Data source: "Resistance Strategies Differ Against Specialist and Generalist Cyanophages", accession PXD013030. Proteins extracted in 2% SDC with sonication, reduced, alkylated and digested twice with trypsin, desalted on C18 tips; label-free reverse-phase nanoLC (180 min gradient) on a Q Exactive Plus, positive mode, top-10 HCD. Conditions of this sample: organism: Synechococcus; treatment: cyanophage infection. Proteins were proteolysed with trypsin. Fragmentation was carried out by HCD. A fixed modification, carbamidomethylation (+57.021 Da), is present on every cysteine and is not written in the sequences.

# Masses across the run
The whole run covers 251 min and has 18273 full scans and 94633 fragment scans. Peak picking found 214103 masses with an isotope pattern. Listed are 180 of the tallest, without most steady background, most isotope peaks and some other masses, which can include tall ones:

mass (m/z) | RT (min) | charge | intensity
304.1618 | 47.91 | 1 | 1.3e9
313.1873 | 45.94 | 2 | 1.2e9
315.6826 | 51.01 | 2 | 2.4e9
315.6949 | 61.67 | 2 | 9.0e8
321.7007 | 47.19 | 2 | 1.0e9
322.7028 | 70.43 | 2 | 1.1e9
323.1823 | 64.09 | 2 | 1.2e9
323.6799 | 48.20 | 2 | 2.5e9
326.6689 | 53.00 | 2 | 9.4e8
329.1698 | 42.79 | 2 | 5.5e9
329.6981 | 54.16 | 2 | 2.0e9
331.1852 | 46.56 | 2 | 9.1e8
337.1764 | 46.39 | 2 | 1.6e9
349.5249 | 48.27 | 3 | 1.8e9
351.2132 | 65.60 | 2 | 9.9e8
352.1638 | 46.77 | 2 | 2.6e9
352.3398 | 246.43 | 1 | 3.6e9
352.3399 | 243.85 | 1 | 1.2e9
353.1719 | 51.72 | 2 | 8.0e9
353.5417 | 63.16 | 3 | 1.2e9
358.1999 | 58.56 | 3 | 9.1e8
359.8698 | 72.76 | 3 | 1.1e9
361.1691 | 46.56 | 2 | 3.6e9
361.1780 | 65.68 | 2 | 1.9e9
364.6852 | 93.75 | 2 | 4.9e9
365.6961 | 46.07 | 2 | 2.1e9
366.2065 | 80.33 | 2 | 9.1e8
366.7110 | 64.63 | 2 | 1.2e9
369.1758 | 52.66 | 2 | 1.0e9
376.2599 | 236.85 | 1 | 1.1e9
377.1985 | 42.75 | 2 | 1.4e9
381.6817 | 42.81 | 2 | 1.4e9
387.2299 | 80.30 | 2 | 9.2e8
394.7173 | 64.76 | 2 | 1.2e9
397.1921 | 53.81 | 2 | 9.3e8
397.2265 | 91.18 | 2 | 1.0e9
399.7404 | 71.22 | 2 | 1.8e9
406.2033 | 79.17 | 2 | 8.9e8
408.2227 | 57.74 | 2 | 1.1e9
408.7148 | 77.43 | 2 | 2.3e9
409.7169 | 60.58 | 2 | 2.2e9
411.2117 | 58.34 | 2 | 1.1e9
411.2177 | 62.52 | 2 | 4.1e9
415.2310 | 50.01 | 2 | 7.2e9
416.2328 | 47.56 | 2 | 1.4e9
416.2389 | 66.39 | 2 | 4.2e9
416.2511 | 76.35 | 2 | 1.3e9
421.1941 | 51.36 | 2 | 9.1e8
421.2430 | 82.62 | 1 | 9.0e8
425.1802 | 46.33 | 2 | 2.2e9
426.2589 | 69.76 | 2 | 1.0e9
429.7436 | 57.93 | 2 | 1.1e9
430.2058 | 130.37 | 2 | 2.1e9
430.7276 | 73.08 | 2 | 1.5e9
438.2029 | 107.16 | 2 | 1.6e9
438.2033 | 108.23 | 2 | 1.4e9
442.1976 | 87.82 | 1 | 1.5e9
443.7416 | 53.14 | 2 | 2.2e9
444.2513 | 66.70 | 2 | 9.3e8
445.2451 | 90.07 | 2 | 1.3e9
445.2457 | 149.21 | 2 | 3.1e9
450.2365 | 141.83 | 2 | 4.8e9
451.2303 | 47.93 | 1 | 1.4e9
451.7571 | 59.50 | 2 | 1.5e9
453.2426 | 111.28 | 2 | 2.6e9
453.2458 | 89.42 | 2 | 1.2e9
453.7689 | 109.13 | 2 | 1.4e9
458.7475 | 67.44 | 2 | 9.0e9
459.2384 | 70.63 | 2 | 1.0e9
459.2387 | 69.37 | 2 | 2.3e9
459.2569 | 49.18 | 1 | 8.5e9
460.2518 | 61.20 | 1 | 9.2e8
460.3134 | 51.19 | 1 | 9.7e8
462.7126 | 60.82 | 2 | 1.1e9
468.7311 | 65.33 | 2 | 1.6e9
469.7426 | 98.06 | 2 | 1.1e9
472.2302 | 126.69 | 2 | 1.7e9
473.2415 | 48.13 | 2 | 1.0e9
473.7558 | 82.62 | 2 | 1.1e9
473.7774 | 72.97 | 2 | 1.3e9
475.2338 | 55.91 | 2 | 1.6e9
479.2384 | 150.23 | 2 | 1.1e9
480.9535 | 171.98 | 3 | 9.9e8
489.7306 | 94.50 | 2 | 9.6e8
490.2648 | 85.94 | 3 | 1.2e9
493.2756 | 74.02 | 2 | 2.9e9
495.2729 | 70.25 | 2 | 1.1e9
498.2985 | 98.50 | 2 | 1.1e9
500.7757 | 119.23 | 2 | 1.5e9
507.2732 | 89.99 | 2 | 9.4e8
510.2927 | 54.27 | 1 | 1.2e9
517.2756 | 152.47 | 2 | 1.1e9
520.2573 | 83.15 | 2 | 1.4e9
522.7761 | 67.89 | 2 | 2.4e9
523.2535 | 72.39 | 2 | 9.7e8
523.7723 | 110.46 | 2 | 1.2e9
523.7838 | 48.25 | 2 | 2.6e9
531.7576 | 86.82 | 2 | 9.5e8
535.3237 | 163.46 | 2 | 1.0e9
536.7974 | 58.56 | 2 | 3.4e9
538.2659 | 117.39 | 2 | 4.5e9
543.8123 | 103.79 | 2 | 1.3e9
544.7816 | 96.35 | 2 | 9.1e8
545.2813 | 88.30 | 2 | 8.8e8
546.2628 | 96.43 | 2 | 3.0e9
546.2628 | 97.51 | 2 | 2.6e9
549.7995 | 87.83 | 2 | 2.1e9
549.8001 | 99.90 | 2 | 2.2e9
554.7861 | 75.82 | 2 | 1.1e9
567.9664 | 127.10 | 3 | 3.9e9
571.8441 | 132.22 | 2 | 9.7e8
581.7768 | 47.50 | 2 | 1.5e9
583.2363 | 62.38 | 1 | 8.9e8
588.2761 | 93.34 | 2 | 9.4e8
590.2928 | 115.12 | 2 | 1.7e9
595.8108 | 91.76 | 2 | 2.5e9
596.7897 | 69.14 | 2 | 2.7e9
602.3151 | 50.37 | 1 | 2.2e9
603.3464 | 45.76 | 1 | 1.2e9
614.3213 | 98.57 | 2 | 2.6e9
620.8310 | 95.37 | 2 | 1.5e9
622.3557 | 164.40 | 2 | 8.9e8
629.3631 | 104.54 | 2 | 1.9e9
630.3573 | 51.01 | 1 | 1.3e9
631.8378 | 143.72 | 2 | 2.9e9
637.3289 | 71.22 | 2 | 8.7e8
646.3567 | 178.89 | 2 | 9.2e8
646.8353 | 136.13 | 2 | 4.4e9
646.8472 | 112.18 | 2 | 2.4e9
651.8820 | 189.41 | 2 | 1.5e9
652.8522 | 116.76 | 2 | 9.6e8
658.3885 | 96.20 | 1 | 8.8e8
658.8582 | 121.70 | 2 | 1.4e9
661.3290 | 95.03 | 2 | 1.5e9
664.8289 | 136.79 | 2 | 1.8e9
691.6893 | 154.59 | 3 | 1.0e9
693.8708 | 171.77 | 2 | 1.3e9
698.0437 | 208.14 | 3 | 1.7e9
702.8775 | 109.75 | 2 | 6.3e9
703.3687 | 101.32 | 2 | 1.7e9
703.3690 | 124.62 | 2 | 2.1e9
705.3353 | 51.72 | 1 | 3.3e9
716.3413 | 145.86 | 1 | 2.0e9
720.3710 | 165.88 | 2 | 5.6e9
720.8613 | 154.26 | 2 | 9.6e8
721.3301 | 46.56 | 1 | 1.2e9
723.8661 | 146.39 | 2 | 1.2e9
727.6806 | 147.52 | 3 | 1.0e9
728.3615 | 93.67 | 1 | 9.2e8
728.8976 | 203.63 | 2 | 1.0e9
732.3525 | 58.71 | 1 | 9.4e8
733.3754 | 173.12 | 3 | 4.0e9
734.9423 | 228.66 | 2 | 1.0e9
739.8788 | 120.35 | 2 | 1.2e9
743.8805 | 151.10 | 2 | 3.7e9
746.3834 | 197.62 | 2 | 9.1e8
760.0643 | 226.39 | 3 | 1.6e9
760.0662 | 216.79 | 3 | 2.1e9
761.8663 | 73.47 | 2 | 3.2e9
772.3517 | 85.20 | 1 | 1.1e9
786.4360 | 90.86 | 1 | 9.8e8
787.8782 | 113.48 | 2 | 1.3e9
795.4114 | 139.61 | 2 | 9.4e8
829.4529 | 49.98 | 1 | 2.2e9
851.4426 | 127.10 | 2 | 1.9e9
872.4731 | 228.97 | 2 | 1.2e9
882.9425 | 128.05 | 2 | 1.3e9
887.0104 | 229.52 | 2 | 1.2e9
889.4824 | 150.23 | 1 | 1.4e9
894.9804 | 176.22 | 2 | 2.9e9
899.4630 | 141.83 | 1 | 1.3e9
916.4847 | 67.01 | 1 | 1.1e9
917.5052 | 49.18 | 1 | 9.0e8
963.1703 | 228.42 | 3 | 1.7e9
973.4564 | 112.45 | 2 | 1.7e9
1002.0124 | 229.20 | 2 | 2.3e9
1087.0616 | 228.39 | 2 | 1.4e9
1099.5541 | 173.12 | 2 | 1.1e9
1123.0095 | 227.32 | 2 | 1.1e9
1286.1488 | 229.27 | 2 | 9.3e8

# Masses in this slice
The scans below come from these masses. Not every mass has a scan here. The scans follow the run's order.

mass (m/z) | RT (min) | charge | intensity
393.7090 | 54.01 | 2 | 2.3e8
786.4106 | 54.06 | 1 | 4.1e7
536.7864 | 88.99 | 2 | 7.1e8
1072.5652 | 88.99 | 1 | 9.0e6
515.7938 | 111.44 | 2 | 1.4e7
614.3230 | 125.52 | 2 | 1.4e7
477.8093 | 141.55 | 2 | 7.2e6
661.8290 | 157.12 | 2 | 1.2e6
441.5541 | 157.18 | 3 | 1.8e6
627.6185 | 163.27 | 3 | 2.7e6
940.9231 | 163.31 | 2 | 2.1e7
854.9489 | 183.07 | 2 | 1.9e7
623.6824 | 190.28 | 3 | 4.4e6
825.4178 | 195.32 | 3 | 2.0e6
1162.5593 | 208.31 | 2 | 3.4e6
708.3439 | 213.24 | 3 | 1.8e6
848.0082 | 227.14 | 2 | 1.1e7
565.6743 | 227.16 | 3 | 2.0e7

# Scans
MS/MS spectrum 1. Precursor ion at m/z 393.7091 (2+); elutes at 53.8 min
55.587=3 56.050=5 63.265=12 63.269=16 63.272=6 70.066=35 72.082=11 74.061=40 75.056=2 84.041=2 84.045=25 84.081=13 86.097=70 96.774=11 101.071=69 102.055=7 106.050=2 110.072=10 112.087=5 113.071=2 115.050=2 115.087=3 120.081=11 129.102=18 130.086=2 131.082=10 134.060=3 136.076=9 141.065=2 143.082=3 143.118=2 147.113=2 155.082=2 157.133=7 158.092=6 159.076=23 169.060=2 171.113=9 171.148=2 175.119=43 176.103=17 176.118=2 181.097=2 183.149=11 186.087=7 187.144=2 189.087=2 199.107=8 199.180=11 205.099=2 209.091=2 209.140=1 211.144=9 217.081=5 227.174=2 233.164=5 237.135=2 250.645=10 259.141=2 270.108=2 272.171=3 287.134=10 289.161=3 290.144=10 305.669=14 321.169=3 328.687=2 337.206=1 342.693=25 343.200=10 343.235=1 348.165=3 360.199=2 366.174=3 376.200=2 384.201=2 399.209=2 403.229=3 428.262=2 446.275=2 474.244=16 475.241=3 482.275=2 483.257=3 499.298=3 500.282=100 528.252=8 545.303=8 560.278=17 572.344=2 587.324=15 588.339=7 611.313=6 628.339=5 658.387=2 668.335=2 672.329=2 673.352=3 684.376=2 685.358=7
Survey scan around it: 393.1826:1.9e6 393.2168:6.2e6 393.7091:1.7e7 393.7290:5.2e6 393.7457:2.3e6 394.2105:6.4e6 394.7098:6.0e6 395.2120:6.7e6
Best match: TGQPLDR [firm]
Fragment annotation: 175.119 (y1), 290.144 (y2), 403.229 (y3), 500.282 (y4), 250.645 (y4^2), 628.339 (y5), 685.358 (y6), 159.076 (b2), 287.134 (b3), 158.092 (y1-NH3), 482.275 (y4-H2O), 483.257 (y4-NH3), 611.313 (y5-NH3), 305.669 (y5-H2O^2), 668.335 (y6-NH3), 141.065 (b2-H2O), 270.108 (b3-NH3), 366.174 (b4-H2O), 74.061 (a1), 131.082 (a2), 259.141 (a3), 183.149 (internal PL-CO), 186.087 (internal GQ), 211.144 (internal PL), 70.066 (imm(P)), 84.045 (imm(Q-NH3)), 86.097 (imm(L/I)), 101.071 (imm(Q)), 112.087 (imm(R-NH3))
Another precursor seems to contribute: TPLNNAR, charge 2, m/z 393.22; its peaks: 199.107 (b2), 360.199 (y3), 474.244 (y4), 587.324 (y5), 684.376 (y6)

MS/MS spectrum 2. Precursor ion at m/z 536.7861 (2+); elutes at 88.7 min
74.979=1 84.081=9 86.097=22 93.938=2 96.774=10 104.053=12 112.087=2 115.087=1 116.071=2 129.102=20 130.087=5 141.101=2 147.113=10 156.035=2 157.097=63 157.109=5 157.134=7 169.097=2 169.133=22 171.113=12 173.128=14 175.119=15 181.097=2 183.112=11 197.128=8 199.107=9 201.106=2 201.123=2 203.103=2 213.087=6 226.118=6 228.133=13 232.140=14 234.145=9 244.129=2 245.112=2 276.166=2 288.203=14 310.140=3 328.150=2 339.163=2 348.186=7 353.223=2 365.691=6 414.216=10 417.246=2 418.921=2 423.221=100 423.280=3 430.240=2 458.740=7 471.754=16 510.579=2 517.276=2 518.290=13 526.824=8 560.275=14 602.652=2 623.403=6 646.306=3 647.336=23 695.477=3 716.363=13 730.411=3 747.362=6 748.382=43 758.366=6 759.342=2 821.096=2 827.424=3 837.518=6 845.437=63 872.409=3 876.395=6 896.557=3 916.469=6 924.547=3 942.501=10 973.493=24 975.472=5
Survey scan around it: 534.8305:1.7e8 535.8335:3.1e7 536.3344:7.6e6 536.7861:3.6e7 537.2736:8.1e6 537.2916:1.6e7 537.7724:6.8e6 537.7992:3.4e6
Best match: VGAPTETELR [firm]
Fragment annotation: 175.119 (y1), 288.203 (y2), 417.246 (y3), 518.290 (y4), 647.336 (y5), 748.382 (y6), 845.437 (y7), 423.221 (y7^2), 916.469 (y8), 458.740 (y8^2), 973.493 (y9), 157.097 (b2), 228.133 (b3), 157.109 (y1-H2O), 365.691 (y6-H2O^2), 827.424 (y7-H2O), 414.216 (y7-H2O^2), 129.102 (a2), 141.101 (internal AP-CO), 169.097 (internal AP), 171.113 (internal PT-CO), 181.097 (internal PT-H2O), 199.107 (internal PT), 226.118 (internal GAP), 310.140 (internal PTE-H2O), 328.150 (internal PTE), 86.097 (imm(L/I)), 112.087 (imm(R-NH3))

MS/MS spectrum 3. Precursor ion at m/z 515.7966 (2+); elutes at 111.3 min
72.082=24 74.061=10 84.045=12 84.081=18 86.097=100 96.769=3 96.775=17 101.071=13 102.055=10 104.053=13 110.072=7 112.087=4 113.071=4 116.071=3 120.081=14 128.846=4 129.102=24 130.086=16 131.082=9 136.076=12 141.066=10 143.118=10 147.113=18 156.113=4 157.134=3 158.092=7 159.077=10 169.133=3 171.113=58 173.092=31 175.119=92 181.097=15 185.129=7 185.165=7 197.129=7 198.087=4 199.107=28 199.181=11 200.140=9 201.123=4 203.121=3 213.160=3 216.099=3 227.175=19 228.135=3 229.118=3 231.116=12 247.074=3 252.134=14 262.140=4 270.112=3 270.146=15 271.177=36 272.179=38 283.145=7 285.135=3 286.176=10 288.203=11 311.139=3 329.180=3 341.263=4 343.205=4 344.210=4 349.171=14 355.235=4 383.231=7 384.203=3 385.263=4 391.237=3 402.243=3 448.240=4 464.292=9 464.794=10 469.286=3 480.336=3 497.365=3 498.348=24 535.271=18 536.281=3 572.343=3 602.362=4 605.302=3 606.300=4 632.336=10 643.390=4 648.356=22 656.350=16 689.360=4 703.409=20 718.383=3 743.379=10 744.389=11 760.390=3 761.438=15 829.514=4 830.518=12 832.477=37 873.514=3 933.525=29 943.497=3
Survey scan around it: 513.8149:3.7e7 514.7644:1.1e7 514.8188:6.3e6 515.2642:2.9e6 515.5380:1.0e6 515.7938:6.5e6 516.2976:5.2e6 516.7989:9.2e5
Best match: PTALLSVSDK [firm]
Fragment annotation: 147.113 (y1), 262.140 (y2), 349.171 (y3), 448.240 (y4), 535.271 (y5), 648.356 (y6), 761.438 (y7), 832.477 (y8), 933.525 (y9), 199.107 (b2), 270.146 (b3), 383.231 (b4), 129.102 (y1-H2O), 130.086 (y1-NH3), 181.097 (b2-H2O), 252.134 (b3-H2O), 171.113 (a2), 355.235 (a4), 286.176 (internal TAL), 72.082 (imm(V)), 74.061 (imm(T)), 84.081 (imm(K-NH3)), 86.097 (imm(L/I))

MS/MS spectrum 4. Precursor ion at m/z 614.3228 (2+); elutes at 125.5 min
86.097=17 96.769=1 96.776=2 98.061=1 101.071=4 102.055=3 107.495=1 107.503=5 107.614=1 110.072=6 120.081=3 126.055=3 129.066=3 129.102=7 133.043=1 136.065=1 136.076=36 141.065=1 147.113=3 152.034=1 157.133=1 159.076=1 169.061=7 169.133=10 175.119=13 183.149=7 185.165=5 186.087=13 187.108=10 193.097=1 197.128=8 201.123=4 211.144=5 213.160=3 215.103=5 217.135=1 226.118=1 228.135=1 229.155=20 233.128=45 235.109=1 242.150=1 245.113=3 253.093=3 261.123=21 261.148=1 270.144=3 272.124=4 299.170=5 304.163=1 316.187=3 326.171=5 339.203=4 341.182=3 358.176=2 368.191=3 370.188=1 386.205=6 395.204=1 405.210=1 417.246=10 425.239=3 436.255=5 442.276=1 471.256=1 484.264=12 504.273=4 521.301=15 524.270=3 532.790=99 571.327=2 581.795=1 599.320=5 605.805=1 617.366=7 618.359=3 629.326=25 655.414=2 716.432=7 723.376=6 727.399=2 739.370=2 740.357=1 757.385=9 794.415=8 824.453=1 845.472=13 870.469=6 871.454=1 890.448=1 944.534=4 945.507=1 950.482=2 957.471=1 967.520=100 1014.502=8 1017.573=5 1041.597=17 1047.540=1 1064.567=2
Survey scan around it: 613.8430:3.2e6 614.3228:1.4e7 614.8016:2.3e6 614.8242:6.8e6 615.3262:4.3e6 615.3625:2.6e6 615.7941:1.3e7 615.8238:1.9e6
Best match: YPPLQPDLER [firm]
Fragment annotation: 175.119 (y1), 304.163 (y2), 417.246 (y3), 629.326 (y5), 757.385 (y6), 870.469 (y7), 967.520 (y8), 484.264 (y8^2), 1064.567 (y9), 532.790 (y9^2), 261.123 (b2), 358.176 (b3), 471.256 (b4), 599.320 (b5), 739.370 (y6-H2O), 740.357 (y6-NH3), 370.188 (y6-H2O^2), 1047.540 (y9-NH3), 233.128 (a2), 571.327 (a5), 605.805 (parent-NH3^2), 183.149 (internal PL-CO), 211.144 (internal PL), 226.118 (internal QP), 242.150 (internal LQ), 326.171 (internal PDL), 339.203 (internal PLQ), 436.255 (internal PPLQ), 86.097 (imm(L/I)), 101.071 (imm(Q)), 102.055 (imm(E)), 136.076 (imm(Y))

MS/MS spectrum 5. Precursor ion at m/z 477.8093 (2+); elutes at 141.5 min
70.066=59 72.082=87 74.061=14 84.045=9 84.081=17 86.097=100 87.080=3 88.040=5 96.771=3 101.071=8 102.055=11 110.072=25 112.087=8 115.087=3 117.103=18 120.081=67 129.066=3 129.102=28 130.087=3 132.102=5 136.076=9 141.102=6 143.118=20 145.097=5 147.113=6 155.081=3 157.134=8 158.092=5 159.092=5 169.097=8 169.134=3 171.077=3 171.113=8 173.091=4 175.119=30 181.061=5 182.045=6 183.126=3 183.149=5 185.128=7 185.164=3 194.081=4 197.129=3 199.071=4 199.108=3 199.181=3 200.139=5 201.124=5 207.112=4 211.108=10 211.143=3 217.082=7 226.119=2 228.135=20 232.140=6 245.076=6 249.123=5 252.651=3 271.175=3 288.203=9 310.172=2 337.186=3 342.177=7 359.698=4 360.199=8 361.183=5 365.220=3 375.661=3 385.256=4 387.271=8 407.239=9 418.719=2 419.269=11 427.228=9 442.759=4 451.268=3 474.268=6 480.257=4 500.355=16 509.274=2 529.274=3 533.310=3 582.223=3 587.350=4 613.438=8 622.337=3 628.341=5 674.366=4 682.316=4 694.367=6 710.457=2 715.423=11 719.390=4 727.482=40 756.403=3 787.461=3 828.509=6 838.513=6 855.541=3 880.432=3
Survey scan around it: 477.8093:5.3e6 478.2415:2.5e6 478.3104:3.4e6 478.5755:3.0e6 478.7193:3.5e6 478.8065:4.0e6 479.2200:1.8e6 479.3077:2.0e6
Best match: VQNILVLR [firm]
Fragment annotation: 175.119 (y1), 288.203 (y2), 387.271 (y3), 500.355 (y4), 613.438 (y5), 727.482 (y6), 855.541 (y7), 228.135 (b2), 342.177 (b3), 158.092 (y1-NH3), 271.175 (y2-NH3), 710.457 (y6-NH3), 838.513 (y7-NH3), 211.108 (b2-NH3), 200.139 (a2), 72.082 (imm(V)), 84.045 (imm(Q-NH3)), 86.097 (imm(L/I)), 101.071 (imm(Q)), 112.087 (imm(R-NH3))

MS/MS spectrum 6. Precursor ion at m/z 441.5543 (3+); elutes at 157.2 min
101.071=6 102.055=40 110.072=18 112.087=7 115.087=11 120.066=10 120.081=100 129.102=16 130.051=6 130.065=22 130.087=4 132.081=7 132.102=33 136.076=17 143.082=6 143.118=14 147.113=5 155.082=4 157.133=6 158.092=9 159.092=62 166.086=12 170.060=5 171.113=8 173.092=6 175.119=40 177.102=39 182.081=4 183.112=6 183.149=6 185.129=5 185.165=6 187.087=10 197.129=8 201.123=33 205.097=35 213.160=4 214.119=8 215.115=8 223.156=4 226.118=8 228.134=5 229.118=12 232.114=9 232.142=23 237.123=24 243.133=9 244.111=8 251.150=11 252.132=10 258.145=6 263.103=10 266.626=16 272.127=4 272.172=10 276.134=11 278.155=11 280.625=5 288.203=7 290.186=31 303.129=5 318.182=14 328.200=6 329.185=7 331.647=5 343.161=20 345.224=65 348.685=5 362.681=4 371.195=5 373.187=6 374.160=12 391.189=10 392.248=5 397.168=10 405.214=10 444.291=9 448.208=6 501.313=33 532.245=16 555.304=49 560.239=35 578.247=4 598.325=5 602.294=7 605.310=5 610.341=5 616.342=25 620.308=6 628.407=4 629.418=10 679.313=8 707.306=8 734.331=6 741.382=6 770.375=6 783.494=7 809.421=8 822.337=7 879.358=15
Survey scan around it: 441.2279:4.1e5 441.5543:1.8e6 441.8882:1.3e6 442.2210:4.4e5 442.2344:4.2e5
Best match: RCGWFDGVIGR [firm]
Fragment annotation: 175.119 (y1), 232.142 (y2), 345.224 (y3), 444.291 (y4), 501.313 (y5), 616.342 (y6), 374.160 (b3), 560.239 (b4), 280.625 (b4^2), 707.306 (b5), 822.337 (b6), 879.358 (b7), 158.092 (y1-NH3), 215.115 (y2-NH3), 328.200 (y3-NH3), 598.325 (y6-H2O), 532.245 (a4), 679.313 (a5), 112.087 (imm(R-NH3)), 120.081 (imm(F)), 159.092 (imm(W))

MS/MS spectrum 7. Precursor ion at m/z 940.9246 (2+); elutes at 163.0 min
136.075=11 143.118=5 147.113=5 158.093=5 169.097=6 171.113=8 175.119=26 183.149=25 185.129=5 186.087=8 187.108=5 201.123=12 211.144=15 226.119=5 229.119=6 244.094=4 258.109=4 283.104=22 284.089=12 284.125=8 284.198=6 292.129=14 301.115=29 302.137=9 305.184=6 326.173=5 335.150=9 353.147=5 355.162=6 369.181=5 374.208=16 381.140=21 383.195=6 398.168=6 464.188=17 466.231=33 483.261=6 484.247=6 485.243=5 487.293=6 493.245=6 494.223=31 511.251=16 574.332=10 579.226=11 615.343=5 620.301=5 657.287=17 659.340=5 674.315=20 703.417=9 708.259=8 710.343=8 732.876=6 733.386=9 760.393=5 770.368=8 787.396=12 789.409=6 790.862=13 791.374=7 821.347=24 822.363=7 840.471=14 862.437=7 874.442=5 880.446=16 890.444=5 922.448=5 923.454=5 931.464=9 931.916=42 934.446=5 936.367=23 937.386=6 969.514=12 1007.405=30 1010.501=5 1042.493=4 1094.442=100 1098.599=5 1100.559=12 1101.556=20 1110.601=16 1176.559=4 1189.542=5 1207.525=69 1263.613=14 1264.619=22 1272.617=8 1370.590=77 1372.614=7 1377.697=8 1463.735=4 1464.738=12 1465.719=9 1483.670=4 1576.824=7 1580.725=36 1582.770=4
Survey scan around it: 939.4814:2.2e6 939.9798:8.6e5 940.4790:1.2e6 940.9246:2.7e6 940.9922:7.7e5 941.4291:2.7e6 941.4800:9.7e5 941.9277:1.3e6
Best match: QGDPLYLSADLEDECR [firm]
Fragment annotation: 175.119 (y1), 335.150 (y2), 464.188 (y3), 579.226 (y4), 708.259 (y5), 821.347 (y6), 936.367 (y7), 1007.405 (y8), 1094.442 (y9), 1207.525 (y10), 1370.590 (y11), 1483.670 (y12), 1580.725 (y13), 790.862 (y13^2), 186.087 (b2), 301.115 (b3), 398.168 (b4), 511.251 (b5), 674.315 (b6), 787.396 (b7), 283.104 (b3-H2O), 284.089 (b3-NH3), 381.140 (b4-NH3), 493.245 (b5-H2O), 494.223 (b5-NH3), 657.287 (b6-NH3), 770.368 (b7-NH3), 1042.493 (b10-H2O), 158.093 (a2), 931.916 (parent-H2O^2), 183.149 (internal PL-CO), 201.123 (internal LS), 211.144 (internal PL), 229.119 (internal DL), 326.173 (internal DPL), 374.208 (internal PLY), 383.195 (internal GDPL), 487.293 (internal PLYL), 136.075 (imm(Y))

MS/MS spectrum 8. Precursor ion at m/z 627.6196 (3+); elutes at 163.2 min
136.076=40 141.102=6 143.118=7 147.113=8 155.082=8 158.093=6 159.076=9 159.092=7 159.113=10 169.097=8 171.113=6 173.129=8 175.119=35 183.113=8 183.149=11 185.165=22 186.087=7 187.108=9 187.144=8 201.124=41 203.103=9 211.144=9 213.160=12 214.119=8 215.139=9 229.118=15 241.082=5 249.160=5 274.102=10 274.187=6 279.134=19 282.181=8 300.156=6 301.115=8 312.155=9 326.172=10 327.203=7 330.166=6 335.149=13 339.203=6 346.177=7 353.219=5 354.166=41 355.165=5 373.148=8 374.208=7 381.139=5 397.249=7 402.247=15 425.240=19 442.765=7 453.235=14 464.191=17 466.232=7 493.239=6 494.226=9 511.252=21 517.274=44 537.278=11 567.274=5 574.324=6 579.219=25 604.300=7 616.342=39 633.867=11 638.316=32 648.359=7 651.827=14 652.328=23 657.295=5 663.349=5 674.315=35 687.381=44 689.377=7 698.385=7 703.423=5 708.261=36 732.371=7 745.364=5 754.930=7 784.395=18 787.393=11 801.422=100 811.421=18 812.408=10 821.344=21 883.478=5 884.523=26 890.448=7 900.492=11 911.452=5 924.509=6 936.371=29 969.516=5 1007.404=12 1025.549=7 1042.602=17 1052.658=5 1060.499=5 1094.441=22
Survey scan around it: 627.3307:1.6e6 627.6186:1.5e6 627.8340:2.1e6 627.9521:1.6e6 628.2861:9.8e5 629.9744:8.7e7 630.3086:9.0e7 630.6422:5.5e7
The same neutral mass as scan 7, at another charge and at about the same time. Recurring here: that scan's y2, y3, y4, y5, y6, y7, y8 and y9.
Best match: QGDPLYLSADLEDECR [firm]
Fragment annotation: 175.119 (y1), 335.149 (y2), 464.191 (y3), 579.219 (y4), 708.261 (y5), 821.344 (y6), 936.371 (y7), 1007.404 (y8), 1094.441 (y9), 186.087 (b2), 301.115 (b3), 511.252 (b5), 674.315 (b6), 787.393 (b7), 1060.499 (b10), 381.139 (b4-NH3), 493.239 (b5-H2O), 494.226 (b5-NH3), 158.093 (a2), 274.102 (internal SAD), 300.156 (internal ADL), 326.172 (internal DPL), 374.208 (internal PLY), 574.324 (internal PLYLS), 136.076 (imm(Y))

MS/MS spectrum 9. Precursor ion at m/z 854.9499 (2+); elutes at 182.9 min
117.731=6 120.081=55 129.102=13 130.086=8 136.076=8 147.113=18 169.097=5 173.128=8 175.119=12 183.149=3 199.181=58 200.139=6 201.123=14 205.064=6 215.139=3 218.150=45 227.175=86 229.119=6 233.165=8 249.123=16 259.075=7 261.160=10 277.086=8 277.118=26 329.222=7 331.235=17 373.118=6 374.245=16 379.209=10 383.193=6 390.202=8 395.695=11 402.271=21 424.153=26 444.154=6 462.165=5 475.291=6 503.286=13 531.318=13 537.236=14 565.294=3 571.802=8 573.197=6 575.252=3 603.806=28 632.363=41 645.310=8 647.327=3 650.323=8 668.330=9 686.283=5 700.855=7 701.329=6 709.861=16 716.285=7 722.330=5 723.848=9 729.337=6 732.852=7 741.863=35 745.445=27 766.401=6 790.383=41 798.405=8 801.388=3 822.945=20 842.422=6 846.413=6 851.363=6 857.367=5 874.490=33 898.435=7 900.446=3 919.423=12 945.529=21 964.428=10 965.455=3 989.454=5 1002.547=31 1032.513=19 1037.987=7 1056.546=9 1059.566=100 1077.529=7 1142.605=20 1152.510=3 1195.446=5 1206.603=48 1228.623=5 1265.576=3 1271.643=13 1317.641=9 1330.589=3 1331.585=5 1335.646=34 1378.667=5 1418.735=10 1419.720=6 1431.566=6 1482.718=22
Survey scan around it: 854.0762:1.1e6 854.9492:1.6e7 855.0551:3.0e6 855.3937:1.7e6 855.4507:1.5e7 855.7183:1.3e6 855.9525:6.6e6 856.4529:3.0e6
Best match: no reliable match

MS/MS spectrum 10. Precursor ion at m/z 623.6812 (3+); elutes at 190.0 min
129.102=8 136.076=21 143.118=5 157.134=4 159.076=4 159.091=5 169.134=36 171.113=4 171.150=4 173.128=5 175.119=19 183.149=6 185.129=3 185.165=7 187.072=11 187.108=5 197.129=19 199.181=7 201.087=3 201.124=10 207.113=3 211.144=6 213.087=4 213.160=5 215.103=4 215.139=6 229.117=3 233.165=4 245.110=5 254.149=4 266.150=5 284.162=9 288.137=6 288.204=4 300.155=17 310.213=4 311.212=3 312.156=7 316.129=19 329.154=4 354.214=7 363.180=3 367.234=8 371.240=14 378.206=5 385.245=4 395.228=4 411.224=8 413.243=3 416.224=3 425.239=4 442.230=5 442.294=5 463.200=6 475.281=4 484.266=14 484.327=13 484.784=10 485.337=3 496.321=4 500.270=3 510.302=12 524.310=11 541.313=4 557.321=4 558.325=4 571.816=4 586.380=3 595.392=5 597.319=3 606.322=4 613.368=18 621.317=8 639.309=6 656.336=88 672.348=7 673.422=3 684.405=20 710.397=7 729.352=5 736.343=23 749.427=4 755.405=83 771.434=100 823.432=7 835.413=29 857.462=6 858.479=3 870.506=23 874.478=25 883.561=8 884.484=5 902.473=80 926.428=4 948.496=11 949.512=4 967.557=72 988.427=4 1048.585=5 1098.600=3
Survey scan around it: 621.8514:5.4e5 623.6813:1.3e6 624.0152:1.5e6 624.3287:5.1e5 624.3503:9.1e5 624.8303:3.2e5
Best match: RGDIVDVFPVSAELPVR [firm]
Fragment annotation: 175.119 (y1), 371.240 (y3), 484.327 (y4), 613.368 (y5), 684.405 (y6), 771.434 (y7), 870.506 (y8), 967.557 (y9), 329.154 (b3), 541.313 (b5), 656.336 (b6), 755.405 (b7), 378.206 (b7^2), 902.473 (b8), 500.270 (b9^2), 1098.600 (b10), 354.214 (y3-NH3), 475.281 (y9-H2O^2), 639.309 (b6-NH3), 874.478 (a8), 159.076 (internal SA), 169.134 (internal PV-CO), 183.149 (internal LP-CO), 185.165 (internal IV-CO), 187.108 (internal VS), 197.129 (internal PV), 201.087 (internal AE), 201.124 (internal DI-CO), 211.144 (internal LP), 213.160 (internal IV), 215.103 (internal VD), 229.117 (internal DI), 266.150 (internal PVS-H2O), 284.162 (internal PVS), 310.213 (internal LPV), 411.224 (internal AELP)

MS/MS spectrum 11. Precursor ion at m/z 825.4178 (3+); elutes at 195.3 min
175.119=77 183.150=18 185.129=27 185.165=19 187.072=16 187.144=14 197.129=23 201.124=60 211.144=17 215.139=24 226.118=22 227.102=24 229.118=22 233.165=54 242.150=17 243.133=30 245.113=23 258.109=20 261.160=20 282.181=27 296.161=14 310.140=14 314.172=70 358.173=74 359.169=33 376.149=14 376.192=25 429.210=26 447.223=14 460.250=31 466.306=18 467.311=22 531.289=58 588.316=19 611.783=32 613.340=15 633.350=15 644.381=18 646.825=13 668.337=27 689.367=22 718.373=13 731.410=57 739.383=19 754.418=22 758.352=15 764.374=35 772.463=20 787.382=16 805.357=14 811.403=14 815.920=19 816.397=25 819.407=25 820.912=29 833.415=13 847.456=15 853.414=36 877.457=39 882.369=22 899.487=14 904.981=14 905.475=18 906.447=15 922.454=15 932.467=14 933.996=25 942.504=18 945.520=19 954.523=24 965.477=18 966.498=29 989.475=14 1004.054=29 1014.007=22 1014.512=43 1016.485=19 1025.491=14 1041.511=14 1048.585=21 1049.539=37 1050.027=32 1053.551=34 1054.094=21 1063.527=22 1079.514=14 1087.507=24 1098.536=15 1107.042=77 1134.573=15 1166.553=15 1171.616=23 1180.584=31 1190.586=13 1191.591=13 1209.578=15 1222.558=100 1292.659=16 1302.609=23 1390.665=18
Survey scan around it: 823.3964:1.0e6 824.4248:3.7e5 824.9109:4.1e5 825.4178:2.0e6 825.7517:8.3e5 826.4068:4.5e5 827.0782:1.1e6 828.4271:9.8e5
Best match: IFDACLILHAEHSLNASTFSAR at M+1 [firm]
Fragment annotation: 175.119 (y1), 668.337 (y6), 739.383 (y7), 853.414 (y8), 966.498 (y9), 1053.551 (y10), 1190.586 (y11), 1390.665 (y13), 764.374 (y14^2), 820.912 (y15^2), 877.457 (y16^2), 933.996 (y17^2), 1014.007 (y18^2), 1049.539 (y19^2), 1107.042 (y20^2), 1180.584 (y21^2), 261.160 (b2), 376.192 (b3), 447.223 (b4), 833.415 (b7), 1302.609 (y12-NH3), 1098.536 (y20-NH3^2), 358.173 (b3-H2O), 429.210 (b4-H2O), 233.165 (a2), 819.407 (parent-NH3^3), 1014.512 (y18^2 iso1), 1191.591 (y11 iso1)

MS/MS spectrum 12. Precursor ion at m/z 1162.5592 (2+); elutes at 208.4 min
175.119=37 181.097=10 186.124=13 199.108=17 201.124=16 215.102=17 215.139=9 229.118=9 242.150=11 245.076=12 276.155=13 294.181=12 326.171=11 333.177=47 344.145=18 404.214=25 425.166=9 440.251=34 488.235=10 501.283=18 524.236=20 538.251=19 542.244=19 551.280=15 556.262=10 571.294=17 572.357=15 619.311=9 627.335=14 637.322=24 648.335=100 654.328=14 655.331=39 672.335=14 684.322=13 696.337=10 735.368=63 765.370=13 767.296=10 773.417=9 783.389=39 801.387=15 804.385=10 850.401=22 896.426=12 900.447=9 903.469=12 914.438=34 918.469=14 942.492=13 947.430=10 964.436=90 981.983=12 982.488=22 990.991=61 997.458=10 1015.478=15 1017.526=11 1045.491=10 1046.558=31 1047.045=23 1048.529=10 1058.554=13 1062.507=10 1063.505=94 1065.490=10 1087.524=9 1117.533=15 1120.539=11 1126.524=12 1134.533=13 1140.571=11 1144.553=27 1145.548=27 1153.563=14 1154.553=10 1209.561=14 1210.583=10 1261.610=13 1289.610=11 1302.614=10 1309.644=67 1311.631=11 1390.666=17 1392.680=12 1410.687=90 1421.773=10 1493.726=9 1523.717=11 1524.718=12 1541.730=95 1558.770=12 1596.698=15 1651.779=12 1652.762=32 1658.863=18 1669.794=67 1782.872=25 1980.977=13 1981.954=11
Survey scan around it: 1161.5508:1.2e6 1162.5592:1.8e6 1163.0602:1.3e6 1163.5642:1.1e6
Best match: VDEPTLQMTFVVNDSPFAGKE [firm]
Fragment annotation: 276.155 (y2), 333.177 (y3), 404.214 (y4), 551.280 (y5), 648.335 (y6), 735.368 (y7), 850.401 (y8), 964.436 (y9), 1063.505 (y10), 1309.644 (y12), 1410.687 (y13), 1541.730 (y14), 1669.794 (y15), 1782.872 (y16), 1980.977 (y18), 990.991 (y18^2), 215.102 (b2), 344.145 (b3), 542.244 (b5), 655.331 (b6), 783.389 (b7), 1015.478 (b9), 1261.610 (b11), 1045.491 (y10-H2O), 1145.548 (y11-NH3), 1392.680 (y13-H2O), 1523.717 (y14-H2O), 1651.779 (y15-H2O), 1652.762 (y15-NH3), 981.983 (y18-H2O^2), 524.236 (b5-H2O), 637.322 (b6-H2O), 896.426 (b8-H2O), 997.458 (b9-H2O), 627.335 (a6), 1153.563 (parent-H2O^2), 181.097 (internal PT-H2O), 186.124 (internal GK), 199.108 (internal PT), 215.139 (internal TL), 242.150 (internal LQ), 245.076 (internal DE), 440.251 (internal PTLQ), 501.283 (internal PFAGK), 571.294 (internal PTLQM), 672.335 (internal PTLQMT), 982.488 (y18-H2O^2 iso1), 1524.718 (y14-H2O iso1)

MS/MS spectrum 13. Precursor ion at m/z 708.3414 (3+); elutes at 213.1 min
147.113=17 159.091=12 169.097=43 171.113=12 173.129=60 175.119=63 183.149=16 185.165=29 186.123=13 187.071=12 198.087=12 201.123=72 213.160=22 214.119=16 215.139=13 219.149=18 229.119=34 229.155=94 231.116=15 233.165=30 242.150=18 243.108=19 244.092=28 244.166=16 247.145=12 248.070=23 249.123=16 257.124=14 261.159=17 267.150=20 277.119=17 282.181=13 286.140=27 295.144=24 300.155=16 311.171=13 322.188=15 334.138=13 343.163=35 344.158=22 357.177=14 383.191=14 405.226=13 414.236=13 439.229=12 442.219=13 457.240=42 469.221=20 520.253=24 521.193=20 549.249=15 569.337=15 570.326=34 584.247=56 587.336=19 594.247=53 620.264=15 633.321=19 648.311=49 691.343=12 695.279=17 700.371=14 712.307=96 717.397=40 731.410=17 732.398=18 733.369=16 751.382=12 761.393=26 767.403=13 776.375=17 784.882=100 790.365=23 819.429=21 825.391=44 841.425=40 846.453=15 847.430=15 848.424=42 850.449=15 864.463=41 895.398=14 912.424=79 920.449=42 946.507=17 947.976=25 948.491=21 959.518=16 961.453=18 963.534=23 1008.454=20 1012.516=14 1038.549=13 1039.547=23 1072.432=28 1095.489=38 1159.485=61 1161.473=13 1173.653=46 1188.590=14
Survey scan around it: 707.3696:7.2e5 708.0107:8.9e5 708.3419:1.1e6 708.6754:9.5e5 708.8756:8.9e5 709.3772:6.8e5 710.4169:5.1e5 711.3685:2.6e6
Best match: LSQQIFFVSCSLQDM(+15.99)FR at M+1 [firm]
Fragment annotation: 175.119 (y1), 322.188 (y2), 469.221 (y3), 584.247 (y4), 712.307 (y5), 825.391 (y6), 912.424 (y7), 1159.485 (y9), 961.453 (y15^2), 201.123 (b2), 457.240 (b4), 570.326 (b5), 717.397 (b6), 864.463 (b7), 963.534 (b8), 405.226 (y3-CH4SO), 520.253 (y4-CH4SO), 648.311 (y5-CH4SO), 695.279 (y5-NH3), 761.393 (y6-CH4SO), 848.424 (y7-CH4SO), 895.398 (y7-NH3), 1008.454 (y8-CH4SO), 1095.489 (y9-CH4SO), 311.171 (b3-H2O), 439.229 (b4-H2O), 700.371 (b6-NH3), 846.453 (b7-H2O), 847.430 (b7-NH3), 946.507 (b8-NH3), 173.129 (a2), 344.158 (internal SQQ), 357.177 (internal LQD)

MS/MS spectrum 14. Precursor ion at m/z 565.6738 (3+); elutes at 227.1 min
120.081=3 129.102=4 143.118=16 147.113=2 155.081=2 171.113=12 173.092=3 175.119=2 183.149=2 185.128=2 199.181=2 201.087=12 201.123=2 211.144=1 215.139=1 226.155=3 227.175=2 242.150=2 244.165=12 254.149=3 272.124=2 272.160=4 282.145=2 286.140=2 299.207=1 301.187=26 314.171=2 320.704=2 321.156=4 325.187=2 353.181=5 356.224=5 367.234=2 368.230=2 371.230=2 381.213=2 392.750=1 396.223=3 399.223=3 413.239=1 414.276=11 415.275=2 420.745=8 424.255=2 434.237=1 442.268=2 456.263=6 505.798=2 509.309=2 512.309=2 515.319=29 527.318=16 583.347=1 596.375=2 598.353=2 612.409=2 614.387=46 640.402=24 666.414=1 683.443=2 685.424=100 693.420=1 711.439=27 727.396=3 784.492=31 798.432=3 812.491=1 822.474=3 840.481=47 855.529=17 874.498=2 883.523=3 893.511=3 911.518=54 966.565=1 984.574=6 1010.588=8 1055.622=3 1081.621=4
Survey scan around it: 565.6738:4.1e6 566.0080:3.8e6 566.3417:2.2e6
Best match: KGIDILAEAVAVTLGPK [firm]
Fragment annotation: 147.113 (y1), 244.165 (y2), 301.187 (y3), 515.319 (y5), 614.387 (y6), 685.424 (y7), 784.492 (y8), 392.750 (y8^2), 855.529 (y9), 984.574 (y10), 299.207 (b3), 527.318 (b5), 640.402 (b6), 320.704 (b6^2), 711.439 (b7), 356.224 (b7^2), 840.481 (b8), 420.745 (b8^2), 911.518 (b9), 456.263 (b9^2), 1010.588 (b10), 505.798 (b10^2), 1081.621 (b11), 129.102 (y1-H2O), 226.155 (y2-H2O), 596.375 (y6-H2O), 966.565 (y10-H2O), 396.223 (b4-H2O), 509.309 (b5-H2O), 822.474 (b8-H2O), 893.511 (b9-H2O), 612.409 (a6), 683.443 (a7), 812.491 (a8), 883.523 (a9), 143.118 (internal GI-CO), 155.081 (internal GP), 171.113 (internal GI), 173.092 (internal AE-CO), 185.128 (internal LA), 199.181 (internal IL-CO), 201.087 (internal AE), 201.123 (internal VT), 215.139 (internal TL), 227.175 (internal IL), 242.150 (internal AVA), 254.149 (internal AVT-H2O), 272.124 (internal AEA), 272.160 (internal AVT), 286.140 (internal GID), 314.171 (internal LAE), 371.230 (internal VAVT), 399.223 (internal GIDI), 413.239 (internal DILA)

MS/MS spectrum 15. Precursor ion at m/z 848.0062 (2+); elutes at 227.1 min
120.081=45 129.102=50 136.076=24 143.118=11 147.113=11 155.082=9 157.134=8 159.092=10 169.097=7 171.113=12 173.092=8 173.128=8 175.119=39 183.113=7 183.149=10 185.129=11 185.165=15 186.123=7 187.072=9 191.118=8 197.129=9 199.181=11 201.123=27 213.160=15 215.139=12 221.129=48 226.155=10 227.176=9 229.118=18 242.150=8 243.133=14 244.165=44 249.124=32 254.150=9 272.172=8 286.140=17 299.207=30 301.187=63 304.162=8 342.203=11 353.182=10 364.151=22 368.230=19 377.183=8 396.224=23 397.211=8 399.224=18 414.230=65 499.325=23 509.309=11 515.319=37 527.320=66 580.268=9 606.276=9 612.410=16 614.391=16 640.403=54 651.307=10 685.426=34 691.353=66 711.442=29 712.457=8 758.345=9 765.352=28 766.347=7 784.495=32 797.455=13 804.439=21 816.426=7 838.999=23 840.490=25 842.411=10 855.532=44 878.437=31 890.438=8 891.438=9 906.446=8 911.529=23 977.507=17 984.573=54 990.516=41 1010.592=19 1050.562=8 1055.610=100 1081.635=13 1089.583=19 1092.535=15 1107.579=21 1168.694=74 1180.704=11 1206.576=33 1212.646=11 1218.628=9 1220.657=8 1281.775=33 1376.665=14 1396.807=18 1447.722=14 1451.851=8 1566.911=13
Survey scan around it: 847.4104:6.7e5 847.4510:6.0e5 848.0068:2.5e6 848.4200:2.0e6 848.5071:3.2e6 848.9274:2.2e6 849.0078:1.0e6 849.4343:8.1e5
The same neutral mass as scan 14, in a different charge state and at about the same time. Recurring here: scan 14's y2, y3, y5, y6, y7, y8, y9 and y10.
Best match: KGIDILAEAVAVTLGPK [firm]
Fragment annotation: 147.113 (y1), 244.165 (y2), 301.187 (y3), 515.319 (y5), 614.391 (y6), 685.426 (y7), 784.495 (y8), 855.532 (y9), 984.573 (y10), 1055.610 (y11), 1168.694 (y12), 1281.775 (y13), 1396.807 (y14), 1566.911 (y16), 186.123 (b2), 299.207 (b3), 414.230 (b4), 527.320 (b5), 640.403 (b6), 711.442 (b7), 840.490 (b8), 911.529 (b9), 1010.592 (b10), 1081.635 (b11), 1180.704 (b12), 1451.851 (b15), 129.102 (y1-H2O), 226.155 (y2-H2O), 169.097 (b2-NH3), 396.224 (b4-H2O), 397.211 (b4-NH3), 509.309 (b5-H2O), 499.325 (a5), 612.410 (a6), 838.999 (parent-H2O^2), 143.118 (internal GI-CO), 155.082 (internal GP), 157.134 (internal LA-CO), 171.113 (internal GI), 173.128 (internal VT-CO), 183.113 (internal VT-H2O), 185.129 (internal LA), 197.129 (internal TL-H2O), 199.181 (internal IL-CO), 201.123 (internal VT), 215.139 (internal TL), 227.176 (internal IL), 229.118 (internal ID), 242.150 (internal AVA), 286.140 (internal GID), 342.203 (internal IDI), 399.224 (internal GIDI)

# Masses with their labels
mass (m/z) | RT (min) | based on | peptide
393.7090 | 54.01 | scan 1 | TGQPLDR
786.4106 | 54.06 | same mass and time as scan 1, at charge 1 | TGQPLDR
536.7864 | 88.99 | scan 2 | VGAPTETELR
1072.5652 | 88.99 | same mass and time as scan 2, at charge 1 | VGAPTETELR
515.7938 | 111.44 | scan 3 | PTALLSVSDK
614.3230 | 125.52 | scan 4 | YPPLQPDLER
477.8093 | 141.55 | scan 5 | VQNILVLR
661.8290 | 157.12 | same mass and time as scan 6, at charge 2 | RCGWFDGVIGR
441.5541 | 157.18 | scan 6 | RCGWFDGVIGR
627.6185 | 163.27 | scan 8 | QGDPLYLSADLEDECR
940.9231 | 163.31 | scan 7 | QGDPLYLSADLEDECR
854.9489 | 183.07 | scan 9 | not assigned
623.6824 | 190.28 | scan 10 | RGDIVDVFPVSAELPVR
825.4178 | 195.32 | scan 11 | IFDACLILHAEHSLNASTFSAR at M+1
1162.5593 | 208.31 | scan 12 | VDEPTLQMTFVVNDSPFAGKE
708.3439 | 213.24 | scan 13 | LSQQIFFVSCSLQDM(+15.99)FR at M+1
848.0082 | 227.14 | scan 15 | KGIDILAEAVAVTLGPK
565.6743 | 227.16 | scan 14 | KGIDILAEAVAVTLGPK